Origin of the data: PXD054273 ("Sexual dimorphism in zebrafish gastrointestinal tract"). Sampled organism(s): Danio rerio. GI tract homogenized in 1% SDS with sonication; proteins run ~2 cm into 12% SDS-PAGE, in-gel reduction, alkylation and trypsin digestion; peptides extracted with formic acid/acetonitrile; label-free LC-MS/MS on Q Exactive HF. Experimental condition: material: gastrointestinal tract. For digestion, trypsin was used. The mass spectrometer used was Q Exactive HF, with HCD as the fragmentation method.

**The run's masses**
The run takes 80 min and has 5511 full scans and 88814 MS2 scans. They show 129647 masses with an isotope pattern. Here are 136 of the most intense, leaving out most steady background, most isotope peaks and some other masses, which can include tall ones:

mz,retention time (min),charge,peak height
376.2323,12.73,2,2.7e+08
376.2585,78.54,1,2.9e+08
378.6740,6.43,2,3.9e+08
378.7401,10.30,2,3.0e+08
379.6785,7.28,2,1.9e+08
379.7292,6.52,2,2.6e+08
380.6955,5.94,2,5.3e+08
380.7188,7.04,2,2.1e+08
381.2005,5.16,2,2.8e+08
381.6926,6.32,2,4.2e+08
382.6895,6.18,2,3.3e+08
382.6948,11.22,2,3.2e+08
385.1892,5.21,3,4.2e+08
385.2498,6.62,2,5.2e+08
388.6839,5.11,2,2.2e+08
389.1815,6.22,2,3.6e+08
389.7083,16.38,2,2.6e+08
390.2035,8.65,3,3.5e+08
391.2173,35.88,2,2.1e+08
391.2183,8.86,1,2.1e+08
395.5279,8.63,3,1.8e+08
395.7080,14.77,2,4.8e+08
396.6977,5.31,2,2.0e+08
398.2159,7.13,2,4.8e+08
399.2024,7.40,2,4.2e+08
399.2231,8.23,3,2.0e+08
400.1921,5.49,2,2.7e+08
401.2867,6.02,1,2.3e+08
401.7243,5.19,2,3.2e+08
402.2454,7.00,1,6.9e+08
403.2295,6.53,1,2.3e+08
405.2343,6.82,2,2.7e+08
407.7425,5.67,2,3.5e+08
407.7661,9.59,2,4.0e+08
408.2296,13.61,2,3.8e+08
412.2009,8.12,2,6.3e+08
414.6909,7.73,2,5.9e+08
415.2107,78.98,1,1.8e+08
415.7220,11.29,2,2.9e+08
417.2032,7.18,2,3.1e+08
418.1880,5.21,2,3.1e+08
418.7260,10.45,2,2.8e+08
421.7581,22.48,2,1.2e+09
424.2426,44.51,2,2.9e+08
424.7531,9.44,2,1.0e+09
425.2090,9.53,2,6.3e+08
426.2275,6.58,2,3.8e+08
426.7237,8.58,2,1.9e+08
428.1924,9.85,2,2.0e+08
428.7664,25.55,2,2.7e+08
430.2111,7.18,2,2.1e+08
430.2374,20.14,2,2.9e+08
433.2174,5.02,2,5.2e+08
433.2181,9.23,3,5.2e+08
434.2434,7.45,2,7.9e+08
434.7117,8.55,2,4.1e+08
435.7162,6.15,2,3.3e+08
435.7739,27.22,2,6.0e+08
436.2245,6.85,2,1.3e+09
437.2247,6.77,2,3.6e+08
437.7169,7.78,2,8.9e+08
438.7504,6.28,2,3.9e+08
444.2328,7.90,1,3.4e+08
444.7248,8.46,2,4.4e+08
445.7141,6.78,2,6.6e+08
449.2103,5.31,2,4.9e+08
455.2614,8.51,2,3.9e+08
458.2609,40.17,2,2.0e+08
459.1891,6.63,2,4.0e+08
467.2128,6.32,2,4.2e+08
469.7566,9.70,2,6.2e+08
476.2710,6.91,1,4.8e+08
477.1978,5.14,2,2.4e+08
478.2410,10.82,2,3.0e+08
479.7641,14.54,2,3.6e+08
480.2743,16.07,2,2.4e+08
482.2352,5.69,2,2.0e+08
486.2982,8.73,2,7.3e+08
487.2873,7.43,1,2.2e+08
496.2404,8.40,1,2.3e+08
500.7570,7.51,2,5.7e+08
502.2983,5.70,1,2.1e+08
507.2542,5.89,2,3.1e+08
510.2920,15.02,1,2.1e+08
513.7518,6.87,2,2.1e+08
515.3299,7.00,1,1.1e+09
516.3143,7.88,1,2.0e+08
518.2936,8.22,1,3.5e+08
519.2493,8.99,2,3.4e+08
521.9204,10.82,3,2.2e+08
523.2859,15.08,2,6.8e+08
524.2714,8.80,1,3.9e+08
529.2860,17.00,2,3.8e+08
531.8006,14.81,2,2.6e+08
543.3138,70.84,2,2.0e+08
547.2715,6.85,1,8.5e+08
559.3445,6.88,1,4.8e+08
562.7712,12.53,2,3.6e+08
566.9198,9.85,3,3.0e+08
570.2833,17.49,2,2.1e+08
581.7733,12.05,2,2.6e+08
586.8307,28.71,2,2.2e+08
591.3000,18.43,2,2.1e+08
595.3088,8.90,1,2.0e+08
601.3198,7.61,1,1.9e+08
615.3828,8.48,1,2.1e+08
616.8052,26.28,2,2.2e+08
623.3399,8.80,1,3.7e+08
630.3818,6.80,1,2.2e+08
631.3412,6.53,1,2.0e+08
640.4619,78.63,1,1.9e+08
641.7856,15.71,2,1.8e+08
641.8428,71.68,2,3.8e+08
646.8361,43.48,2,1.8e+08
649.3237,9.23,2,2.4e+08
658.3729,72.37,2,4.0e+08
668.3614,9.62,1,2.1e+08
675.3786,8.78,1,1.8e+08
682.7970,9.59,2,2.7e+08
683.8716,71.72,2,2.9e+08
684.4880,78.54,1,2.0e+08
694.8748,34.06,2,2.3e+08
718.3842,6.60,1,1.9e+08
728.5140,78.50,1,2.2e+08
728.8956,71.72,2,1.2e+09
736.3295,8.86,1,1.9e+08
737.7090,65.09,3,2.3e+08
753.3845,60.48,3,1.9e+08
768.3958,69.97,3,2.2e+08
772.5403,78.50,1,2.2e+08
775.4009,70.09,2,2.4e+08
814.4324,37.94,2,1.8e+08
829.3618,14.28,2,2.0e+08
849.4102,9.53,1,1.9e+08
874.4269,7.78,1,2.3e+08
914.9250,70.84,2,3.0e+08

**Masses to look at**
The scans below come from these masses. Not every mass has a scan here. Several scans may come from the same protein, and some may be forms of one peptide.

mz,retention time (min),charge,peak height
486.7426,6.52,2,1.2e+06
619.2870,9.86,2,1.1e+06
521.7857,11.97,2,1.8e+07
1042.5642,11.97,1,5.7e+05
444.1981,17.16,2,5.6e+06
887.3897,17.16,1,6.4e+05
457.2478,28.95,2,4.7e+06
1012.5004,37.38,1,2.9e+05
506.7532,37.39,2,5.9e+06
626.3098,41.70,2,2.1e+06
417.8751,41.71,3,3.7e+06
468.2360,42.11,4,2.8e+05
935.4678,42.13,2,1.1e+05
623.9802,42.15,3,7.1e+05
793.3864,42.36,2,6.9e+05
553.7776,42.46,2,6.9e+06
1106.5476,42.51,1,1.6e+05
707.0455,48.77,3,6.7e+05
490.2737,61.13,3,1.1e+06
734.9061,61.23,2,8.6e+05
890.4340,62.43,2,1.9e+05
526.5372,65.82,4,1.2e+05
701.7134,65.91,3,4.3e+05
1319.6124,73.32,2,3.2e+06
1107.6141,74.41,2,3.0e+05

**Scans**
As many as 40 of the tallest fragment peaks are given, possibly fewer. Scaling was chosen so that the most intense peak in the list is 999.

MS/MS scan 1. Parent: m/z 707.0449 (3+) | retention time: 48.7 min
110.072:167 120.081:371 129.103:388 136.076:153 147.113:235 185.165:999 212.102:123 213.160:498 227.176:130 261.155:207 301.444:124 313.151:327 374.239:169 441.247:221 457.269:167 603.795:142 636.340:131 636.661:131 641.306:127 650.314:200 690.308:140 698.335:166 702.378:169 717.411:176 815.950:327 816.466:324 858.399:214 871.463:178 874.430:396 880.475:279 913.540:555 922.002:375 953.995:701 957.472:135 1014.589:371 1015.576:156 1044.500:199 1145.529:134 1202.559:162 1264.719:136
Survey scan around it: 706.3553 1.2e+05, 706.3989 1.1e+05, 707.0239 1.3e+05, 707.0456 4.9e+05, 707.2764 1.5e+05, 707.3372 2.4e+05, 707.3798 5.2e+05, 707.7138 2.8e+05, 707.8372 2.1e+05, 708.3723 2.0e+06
Likeliest peptide: LVM(+15.99)EAASHHLTPVTLELGGK (0.99)
From: Aldehyde dehydrogenase family 3 member A2a isoform X1 (aldh3a2a, A0A8M3ASN0)
Labelled peaks:
mz,ion
110.072,Imm-H
129.103,y1-H2O
147.113,y1
185.165,a2
213.160,b2
261.155,y3
374.239,y4
457.269,y9++
603.795,b11++
717.411,y7
815.950,y16++
816.466,y8
871.463,y17-H2O++
880.475,y17++
913.540,y9
953.995,y18++
1014.589,y10
1264.719,y12

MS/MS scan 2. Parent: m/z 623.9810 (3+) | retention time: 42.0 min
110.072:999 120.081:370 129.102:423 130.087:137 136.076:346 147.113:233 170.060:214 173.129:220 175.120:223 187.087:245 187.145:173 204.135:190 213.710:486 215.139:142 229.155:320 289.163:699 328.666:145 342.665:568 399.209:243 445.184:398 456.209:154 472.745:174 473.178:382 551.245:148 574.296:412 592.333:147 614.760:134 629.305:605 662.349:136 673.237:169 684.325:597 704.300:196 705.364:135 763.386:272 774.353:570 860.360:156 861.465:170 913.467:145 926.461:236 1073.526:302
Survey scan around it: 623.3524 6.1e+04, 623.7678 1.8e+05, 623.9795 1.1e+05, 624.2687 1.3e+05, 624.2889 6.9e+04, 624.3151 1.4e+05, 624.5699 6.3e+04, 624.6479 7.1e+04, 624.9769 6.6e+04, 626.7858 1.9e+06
Likeliest peptide: QRFDHIFYTGNSTVGK (0.90)
From: Aldehyde dehydrogenase family 3 member A2a isoform X1 (aldh3a2a, A0A8M3ASN0)
Labelled peaks:
mz,ion
110.072,Imm-H
120.081,Imm-F
129.102,y1-H2O
130.087,y1-NH3
136.076,Imm-Y
147.113,y1
204.135,y2
342.665,b5++
399.209,b6++
472.745,b7++
662.349,y7
684.325,b5
926.461,y9
1073.526,y10

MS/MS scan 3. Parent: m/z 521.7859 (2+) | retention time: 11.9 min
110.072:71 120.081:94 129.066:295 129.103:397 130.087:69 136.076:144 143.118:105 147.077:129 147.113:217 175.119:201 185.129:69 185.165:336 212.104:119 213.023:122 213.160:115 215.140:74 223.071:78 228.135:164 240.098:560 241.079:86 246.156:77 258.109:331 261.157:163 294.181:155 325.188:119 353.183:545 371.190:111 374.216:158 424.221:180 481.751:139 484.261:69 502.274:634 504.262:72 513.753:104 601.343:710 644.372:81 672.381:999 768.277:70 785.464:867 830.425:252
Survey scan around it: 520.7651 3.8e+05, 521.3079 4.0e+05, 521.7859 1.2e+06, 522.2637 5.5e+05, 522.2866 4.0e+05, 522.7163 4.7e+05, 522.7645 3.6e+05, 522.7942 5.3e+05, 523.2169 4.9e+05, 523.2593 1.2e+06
Likeliest peptide: EQLAVQQAR (0.99)
From: Aldehyde dehydrogenase family 3 member A2a isoform X1 (aldh3a2a, A0A8M3ASN0)
Labelled peaks:
mz,ion
175.119,y1
185.129,internal LA
228.135,internal VQ
240.098,b2-H2O
241.079,b2-NH3
246.156,y2
258.109,b2
353.183,b3-H2O
371.190,b3
374.216,y3
424.221,b4-H2O
484.261,y4-H2O
502.274,y4
601.343,y5
672.381,y6
785.464,y7

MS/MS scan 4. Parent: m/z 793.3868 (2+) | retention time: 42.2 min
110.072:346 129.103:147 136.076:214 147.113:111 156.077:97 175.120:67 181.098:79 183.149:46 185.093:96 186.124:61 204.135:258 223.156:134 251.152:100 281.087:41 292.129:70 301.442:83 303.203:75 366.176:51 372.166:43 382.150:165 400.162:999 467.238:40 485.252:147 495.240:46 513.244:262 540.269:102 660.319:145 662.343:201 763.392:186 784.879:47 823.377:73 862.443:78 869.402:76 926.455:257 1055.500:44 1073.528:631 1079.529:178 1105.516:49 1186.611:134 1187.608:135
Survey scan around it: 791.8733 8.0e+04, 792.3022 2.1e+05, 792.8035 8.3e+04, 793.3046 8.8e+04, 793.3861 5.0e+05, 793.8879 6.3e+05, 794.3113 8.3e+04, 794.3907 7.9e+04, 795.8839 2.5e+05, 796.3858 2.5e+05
Compared with scan 2, this peptide measures about 284.16 Da lighter. The peaks in common include scan 2's y1, y2, y7, y9 and y10. Moved by the same mass: that scan's b5 to 400.162 (b3 here).
Likeliest peptide: FDHIFYTGNSTVGK (0.99)
From: Aldehyde dehydrogenase family 3 member A2a isoform X1 (aldh3a2a, A0A8M3ASN0)
Labelled peaks:
mz,ion
110.072,Imm-H
129.103,y1-H2O
136.076,Imm-Y
147.113,y1
186.124,y2-H2O
204.135,y2
223.156,internal HI-CO
251.152,internal HI
303.203,y3
366.176,internal DHI
372.166,a3
382.150,b3-H2O
400.162,b3
485.252,a4
495.240,b4-H2O
513.244,b4
660.319,b5
662.343,y7
763.392,y8
784.879,precursor-NH3++
823.377,b6
926.455,y9
1055.500,y10-H2O
1073.528,y10
1186.611,y11
1187.608,y11 M+1

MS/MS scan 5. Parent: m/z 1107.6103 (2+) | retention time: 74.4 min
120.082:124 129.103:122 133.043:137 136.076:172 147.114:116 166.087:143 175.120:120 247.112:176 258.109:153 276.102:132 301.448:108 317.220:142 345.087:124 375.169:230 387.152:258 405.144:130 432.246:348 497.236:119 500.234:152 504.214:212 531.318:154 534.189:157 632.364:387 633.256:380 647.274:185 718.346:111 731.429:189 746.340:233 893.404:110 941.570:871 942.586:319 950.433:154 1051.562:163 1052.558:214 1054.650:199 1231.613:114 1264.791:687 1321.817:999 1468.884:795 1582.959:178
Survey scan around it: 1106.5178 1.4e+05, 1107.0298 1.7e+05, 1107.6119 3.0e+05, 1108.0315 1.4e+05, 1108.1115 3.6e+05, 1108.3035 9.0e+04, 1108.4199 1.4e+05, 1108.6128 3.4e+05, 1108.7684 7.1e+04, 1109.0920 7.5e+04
Likeliest peptide: VM(+15.99)QEEIFGPILPIVTVN(+0.98)GLK (0.99)
From: Aldehyde dehydrogenase family 3 member A2a isoform X1 (aldh3a2a, A0A8M3ASN0)
Labelled peaks:
mz,ion
120.082,Imm-F
129.103,y1-H2O
147.114,y1
247.112,b2
258.109,internal QE
276.102,internal M(+15.99)Q
317.220,y3
375.169,b3
387.152,internal QEE
405.144,internal M(+15.99)QE
432.246,y4
500.234,internal QEEI
504.214,b4
531.318,y5
534.189,internal M(+15.99)QEE
632.364,y6
633.256,b5
718.346,a6
731.429,y7
746.340,b6
893.404,b7
941.570,y9
950.433,b8
1054.650,y10
1264.791,y12
1321.817,y13
1468.884,y14

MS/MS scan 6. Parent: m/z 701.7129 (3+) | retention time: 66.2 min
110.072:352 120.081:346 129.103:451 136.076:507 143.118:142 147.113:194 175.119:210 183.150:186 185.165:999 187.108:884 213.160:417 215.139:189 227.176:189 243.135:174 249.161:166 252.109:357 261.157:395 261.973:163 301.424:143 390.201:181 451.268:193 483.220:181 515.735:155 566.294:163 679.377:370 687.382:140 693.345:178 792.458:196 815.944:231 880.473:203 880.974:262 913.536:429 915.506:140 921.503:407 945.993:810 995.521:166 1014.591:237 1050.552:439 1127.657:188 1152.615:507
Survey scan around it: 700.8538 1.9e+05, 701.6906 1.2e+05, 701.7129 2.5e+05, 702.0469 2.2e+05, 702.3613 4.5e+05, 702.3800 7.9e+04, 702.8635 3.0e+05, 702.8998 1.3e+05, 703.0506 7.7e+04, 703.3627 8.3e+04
Relative to scan 1, this peptide measures about 16.00 Da lighter. Shared peaks include that scan's b2, y1, y3, y9, y10, y16++ and y17++. Moved by the same mass, divided by the ion's charge: scan 1's y18++ to 945.993.
Likeliest peptide: LVMEAASHHLTPVTLELGGK (0.90)
From: Aldehyde dehydrogenase family 3 member A2a isoform X1 (aldh3a2a, A0A8M3ASN0)
Labelled peaks:
mz,ion
110.072,Imm-H
129.103,y1-H2O
147.113,y1
185.165,a2
187.108,y2-NH3
213.160,b2
215.139,internal LT
243.135,internal LE
261.157,y3
815.944,y16++
880.473,y17++
880.974,y17++ M+1
913.536,y9
945.993,y18++
995.521,y19++
1014.591,y10
1127.657,y11

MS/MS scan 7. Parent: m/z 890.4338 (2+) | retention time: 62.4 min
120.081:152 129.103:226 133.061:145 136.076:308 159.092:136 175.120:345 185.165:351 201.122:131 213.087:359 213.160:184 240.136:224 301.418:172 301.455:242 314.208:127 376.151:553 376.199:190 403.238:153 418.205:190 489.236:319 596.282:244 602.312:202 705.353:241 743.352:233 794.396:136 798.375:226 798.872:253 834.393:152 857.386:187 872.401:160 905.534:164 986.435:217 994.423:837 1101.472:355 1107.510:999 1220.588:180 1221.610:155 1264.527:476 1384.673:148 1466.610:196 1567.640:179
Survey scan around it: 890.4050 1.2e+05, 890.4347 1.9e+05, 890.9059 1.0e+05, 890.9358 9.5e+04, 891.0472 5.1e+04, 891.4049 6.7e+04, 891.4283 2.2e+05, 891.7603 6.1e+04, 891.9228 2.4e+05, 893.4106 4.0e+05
Likeliest peptide: IAPDYILC(+57.02)ESSIQDR (0.99)
From: Aldehyde dehydrogenase family 3 member A2a isoform X1 (aldh3a2a, A0A8M3ASN0)
Labelled peaks:
mz,ion
136.076,Imm-Y
175.120,y1
376.151,internal PDY
418.205,y3
489.236,internal PDYI
705.353,y6
798.375,y13++
798.872,y13++ M+1
834.393,y7
994.423,y8
1107.510,y9
1220.588,y10

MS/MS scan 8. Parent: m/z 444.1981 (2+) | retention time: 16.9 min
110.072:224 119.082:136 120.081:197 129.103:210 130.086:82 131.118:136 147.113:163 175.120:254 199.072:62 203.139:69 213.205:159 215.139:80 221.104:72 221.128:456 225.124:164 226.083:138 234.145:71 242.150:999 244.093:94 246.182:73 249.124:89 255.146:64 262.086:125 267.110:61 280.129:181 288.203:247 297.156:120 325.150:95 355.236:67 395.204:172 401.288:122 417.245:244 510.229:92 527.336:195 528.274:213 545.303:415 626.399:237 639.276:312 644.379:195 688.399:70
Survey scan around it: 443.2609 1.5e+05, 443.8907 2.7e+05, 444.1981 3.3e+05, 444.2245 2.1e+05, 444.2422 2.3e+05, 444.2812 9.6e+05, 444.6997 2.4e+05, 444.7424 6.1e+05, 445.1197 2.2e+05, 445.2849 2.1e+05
Likeliest peptide: TFEDYGR (0.98)
From: Aldehyde dehydrogenase family 3 member A2a isoform X1 (aldh3a2a, A0A8M3ASN0)
Labelled peaks:
mz,ion
120.081,Imm-F
175.120,y1
221.128,a2
249.124,b2
395.204,y3
510.229,y4
639.276,y5

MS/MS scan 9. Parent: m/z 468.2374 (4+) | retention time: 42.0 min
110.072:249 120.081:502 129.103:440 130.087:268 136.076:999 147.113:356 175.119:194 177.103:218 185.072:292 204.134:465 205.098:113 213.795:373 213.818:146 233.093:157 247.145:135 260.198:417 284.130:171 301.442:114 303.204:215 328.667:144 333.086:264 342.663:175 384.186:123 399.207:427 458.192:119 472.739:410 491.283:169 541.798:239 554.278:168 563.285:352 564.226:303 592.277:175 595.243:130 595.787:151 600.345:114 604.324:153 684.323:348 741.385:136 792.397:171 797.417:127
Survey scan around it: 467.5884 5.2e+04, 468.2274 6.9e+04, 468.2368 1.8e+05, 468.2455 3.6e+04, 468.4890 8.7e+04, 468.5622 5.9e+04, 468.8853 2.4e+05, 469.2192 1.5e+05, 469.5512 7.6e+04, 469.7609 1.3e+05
Same neutral mass as scan 2, at another charge and at about the same time. Shared peaks include that scan's b5, b5++, b6++, b7++, y1 and y2.
Likeliest peptide: QRFDHIFYTGNSTVGK (0.99)
From: Aldehyde dehydrogenase family 3 member A2a isoform X1 (aldh3a2a, A0A8M3ASN0)
Labelled peaks:
mz,ion
110.072,Imm-H
120.081,Imm-F
129.103,y1-H2O
130.087,y1-NH3
136.076,Imm-Y
147.113,y1
204.134,y2
303.204,y3
342.663,b5++
399.207,b6++
472.739,b7++
491.283,y5
554.278,b8++
595.787,b9-H2O++
684.323,b5
797.417,b6

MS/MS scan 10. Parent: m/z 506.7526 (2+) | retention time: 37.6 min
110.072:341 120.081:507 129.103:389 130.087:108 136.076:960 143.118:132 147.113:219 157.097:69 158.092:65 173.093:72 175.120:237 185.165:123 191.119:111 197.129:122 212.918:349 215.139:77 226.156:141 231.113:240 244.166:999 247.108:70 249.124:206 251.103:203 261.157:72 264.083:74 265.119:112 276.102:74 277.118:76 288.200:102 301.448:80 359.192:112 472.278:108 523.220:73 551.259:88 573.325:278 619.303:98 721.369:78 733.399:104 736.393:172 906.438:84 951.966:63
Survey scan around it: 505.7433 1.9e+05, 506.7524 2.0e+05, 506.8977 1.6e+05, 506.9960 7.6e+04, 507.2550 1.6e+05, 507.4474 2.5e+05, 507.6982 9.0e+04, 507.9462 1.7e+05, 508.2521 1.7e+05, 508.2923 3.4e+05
Likeliest peptide: EFYTIDPK (0.99)
From: Aldehyde dehydrogenase family 3 member A2a isoform X1 (aldh3a2a, A0A8M3ASN0)
Labelled peaks:
mz,ion
120.081,Imm-F
129.103,y1-H2O
130.087,y1-NH3
136.076,Imm-Y
147.113,y1
197.129,internal TI-H2O
215.139,internal TI
226.156,y2-H2O
244.166,y2
247.108,internal YT-H2O
249.124,a2
265.119,internal YT
277.118,b2
359.192,y3
472.278,y4
523.220,b4-H2O
573.325,y5
736.393,y6

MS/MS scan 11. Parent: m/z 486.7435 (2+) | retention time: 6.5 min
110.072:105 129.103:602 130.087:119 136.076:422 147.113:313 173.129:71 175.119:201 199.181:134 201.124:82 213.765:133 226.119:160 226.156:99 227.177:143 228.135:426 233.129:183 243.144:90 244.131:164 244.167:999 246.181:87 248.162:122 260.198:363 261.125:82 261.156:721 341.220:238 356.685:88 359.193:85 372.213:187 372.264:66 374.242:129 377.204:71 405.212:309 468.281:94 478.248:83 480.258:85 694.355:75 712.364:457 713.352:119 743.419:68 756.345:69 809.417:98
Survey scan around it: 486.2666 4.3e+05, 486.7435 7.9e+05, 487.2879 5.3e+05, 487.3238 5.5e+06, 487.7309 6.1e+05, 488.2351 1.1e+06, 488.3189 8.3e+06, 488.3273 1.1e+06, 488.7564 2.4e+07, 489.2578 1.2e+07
Likeliest peptide: YPPHTTEK (0.98)
From: Aldehyde dehydrogenase family 3 member A2a isoform X1 (aldh3a2a, A0A8M3ASN0)
Labelled peaks:
mz,ion
110.072,Imm-H
129.103,y1-H2O
130.087,y1-NH3
136.076,Imm-Y
147.113,y1
233.129,a2
261.125,b2
356.685,y6++
359.193,y3-H2O
377.204,y3
405.212,y7++
478.248,y4
694.355,y6-H2O
712.364,y6
809.417,y7

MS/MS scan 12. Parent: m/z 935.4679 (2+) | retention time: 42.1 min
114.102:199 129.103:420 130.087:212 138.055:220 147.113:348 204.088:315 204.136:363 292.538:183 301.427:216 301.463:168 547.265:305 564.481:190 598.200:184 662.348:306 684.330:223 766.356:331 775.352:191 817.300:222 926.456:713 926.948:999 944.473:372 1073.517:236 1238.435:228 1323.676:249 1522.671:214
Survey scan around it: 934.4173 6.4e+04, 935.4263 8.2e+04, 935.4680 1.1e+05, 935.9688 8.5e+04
Same neutral mass as scan 2, in a different charge state and at about the same time. The peaks in common include scan 2's b5, y1, y2, y7, y9 and y10.
Likeliest peptide: QRFDHIFYTGNSTVGK (0.90)
From: Aldehyde dehydrogenase family 3 member A2a isoform X1 (aldh3a2a, A0A8M3ASN0)
Labelled peaks:
mz,ion
129.103,y1-H2O
130.087,y1-NH3
147.113,y1
204.136,y2
547.265,b4
662.348,y7
684.330,b5
775.352,b13-H2O++
926.456,y9
926.948,precursor-NH3++
944.473,b7
1073.517,y10
1323.676,y12

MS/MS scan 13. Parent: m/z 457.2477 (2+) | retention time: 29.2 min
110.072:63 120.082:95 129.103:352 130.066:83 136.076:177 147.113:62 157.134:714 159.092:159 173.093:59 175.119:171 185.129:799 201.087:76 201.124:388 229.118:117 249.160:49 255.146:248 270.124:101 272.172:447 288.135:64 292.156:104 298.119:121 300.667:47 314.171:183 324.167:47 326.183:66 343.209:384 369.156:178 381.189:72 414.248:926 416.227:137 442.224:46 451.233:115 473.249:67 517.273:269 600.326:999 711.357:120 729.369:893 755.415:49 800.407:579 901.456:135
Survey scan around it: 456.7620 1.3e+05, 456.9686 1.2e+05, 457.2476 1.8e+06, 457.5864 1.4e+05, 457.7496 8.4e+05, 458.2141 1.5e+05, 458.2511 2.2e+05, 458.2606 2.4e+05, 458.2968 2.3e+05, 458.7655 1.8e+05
Likeliest peptide: LAEWAAPR (0.99)
From: Aldehyde dehydrogenase family 3 member A2a isoform X1 (aldh3a2a, A0A8M3ASN0)
Labelled peaks:
mz,ion
157.134,a2
159.092,Imm-W
173.093,internal AE-CO
175.119,y1
185.129,b2
201.087,internal AE
255.146,y2-NH3
272.172,y2
292.156,y5-NH3++
300.667,y5++
314.171,b3
326.183,y3-NH3
343.209,y3
414.248,y4
600.326,y5
711.357,y6-H2O
729.369,y6
800.407,y7

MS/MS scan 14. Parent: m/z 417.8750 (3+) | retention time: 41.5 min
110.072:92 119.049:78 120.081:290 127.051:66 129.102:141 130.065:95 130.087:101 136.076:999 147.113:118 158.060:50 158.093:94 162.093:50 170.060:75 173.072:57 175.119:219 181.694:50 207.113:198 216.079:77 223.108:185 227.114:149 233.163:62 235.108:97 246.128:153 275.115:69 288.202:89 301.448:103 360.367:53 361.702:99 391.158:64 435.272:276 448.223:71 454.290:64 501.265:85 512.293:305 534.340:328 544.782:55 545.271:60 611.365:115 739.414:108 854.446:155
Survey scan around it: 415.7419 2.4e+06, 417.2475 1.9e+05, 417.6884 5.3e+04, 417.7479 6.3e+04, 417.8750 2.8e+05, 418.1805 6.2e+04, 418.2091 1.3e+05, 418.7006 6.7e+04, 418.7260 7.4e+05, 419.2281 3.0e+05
Likeliest peptide: YSFDQVSHLR (0.99)
From: Aldehyde dehydrogenase family 3 member A2a isoform X1 (aldh3a2a, A0A8M3ASN0)
Labelled peaks:
mz,ion
110.072,Imm-H
120.081,Imm-F
136.076,Imm-Y
158.093,y1-NH3
175.119,y1
207.113,internal SF-CO
223.108,a2
235.108,internal SF
288.202,y2
361.702,y6-NH3++
501.265,y8++
512.293,y4
544.782,y9++
611.365,y5
739.414,y6
854.446,y7

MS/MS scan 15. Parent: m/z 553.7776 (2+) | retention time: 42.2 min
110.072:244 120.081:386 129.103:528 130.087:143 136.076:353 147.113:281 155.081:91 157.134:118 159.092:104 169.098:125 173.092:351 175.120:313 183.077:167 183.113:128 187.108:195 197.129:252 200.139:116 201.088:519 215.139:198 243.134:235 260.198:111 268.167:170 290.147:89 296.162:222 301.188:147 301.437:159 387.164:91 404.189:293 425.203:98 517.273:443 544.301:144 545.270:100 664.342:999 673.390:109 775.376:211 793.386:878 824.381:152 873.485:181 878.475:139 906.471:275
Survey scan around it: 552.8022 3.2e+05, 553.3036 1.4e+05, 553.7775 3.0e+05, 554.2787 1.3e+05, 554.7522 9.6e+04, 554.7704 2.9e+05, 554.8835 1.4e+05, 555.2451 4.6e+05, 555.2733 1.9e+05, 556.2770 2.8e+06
Likeliest peptide: EAIEFINDR (0.99)
From: Aldehyde dehydrogenase family 3 member A2a isoform X1 (aldh3a2a, A0A8M3ASN0)
Labelled peaks:
mz,ion
120.081,Imm-F
173.092,a2
175.120,y1
183.077,b2-H2O
201.088,b2
215.139,internal IE-CO
243.134,internal IE
290.147,y2
296.162,b3-H2O
387.164,y3-NH3
404.189,y3
425.203,b4-H2O
517.273,y4
545.270,precursor-NH3++
664.342,y5
775.376,y6-H2O
793.386,y6
906.471,y7

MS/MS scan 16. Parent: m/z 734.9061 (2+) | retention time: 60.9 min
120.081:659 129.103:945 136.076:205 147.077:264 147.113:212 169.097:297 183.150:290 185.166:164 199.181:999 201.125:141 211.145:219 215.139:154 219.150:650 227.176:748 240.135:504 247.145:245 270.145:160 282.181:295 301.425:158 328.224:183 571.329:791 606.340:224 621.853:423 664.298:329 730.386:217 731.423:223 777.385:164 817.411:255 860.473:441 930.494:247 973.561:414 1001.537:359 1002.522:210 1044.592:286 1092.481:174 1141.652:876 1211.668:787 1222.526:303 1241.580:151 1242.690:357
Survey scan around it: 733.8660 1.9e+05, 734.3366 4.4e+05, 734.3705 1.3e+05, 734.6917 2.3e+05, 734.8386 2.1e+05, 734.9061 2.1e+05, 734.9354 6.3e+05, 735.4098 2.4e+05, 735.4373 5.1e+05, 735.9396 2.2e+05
Likeliest peptide: EKPLALYVFSSSK (0.90)
From: Aldehyde dehydrogenase family 3 member A2a isoform X1 (aldh3a2a, A0A8M3ASN0)
Labelled peaks:
mz,ion
120.081,Imm-F
129.103,y1-H2O
136.076,Imm-Y
147.113,y1
240.135,b2-H2O
282.181,internal PLA
606.340,y11++
817.411,y7
930.494,y8
1001.537,y9
1211.668,y11

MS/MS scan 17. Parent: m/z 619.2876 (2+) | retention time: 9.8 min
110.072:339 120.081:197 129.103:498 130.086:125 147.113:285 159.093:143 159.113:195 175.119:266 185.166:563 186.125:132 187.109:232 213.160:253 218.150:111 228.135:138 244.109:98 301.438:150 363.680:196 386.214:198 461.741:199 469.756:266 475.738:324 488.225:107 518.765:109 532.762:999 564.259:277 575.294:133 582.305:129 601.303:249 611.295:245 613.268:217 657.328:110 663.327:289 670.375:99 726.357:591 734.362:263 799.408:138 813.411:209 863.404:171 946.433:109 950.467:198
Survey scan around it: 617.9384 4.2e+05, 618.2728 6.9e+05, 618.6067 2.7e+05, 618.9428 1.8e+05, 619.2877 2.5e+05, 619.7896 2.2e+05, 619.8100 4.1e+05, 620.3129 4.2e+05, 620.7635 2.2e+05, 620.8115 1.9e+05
Likeliest peptide: LNM(+15.99)EAVNQM(+15.99)R (0.90)
From: Aldehyde dehydrogenase family 3 member A2a isoform X1 (aldh3a2a, A0A8M3ASN0)
Labelled peaks:
mz,ion
175.119,y1
228.135,b2
386.214,y3-CH4SO
564.259,y4
663.327,y5
734.362,y6
799.408,y7-CH4SO
863.404,y7

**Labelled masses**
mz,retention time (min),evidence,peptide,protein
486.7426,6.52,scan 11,YPPHTTEK,aldh3a2a
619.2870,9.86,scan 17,LNM(+15.99)EAVNQM(+15.99)R,aldh3a2a
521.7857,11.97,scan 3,EQLAVQQAR,aldh3a2a
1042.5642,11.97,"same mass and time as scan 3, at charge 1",EQLAVQQAR,aldh3a2a
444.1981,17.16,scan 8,TFEDYGR,aldh3a2a
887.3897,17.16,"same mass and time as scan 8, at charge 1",TFEDYGR,aldh3a2a
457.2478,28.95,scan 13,LAEWAAPR,aldh3a2a
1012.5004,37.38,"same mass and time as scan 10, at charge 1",EFYTIDPK,aldh3a2a
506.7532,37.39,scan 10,EFYTIDPK,aldh3a2a
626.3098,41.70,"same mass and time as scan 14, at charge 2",YSFDQVSHLR,aldh3a2a
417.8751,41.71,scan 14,YSFDQVSHLR,aldh3a2a
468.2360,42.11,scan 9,QRFDHIFYTGNSTVGK,aldh3a2a
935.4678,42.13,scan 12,QRFDHIFYTGNSTVGK,aldh3a2a
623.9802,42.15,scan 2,QRFDHIFYTGNSTVGK,aldh3a2a
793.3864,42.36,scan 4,FDHIFYTGNSTVGK,aldh3a2a
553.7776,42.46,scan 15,EAIEFINDR,aldh3a2a
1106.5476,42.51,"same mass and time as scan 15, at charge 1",EAIEFINDR,aldh3a2a
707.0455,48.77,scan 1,LVM(+15.99)EAASHHLTPVTLELGGK,aldh3a2a
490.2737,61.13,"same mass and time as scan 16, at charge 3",EKPLALYVFSSSK,aldh3a2a
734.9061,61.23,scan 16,EKPLALYVFSSSK,aldh3a2a
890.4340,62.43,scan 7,IAPDYILC(+57.02)ESSIQDR,aldh3a2a
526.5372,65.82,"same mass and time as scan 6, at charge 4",LVMEAASHHLTPVTLELGGK,aldh3a2a
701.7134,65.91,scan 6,LVMEAASHHLTPVTLELGGK,aldh3a2a
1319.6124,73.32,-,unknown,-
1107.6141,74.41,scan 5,VM(+15.99)QEEIFGPILPIVTVN(+0.98)GLK,aldh3a2a

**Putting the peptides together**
- Scans 1, 2, 3, 4, 5, 6, 7, 8, 9, 10, 11, 12, 13, 14, 15, 16 and 17: 14 peptides of Aldehyde dehydrogenase family 3 member A2a isoform X1 (aldh3a2a, A0A8M3ASN0). These scans cover residues 5-13, 79-86, 179-214, 245-259, 270-284, 330-371, 417-426 and 433-450 of its 489 residues.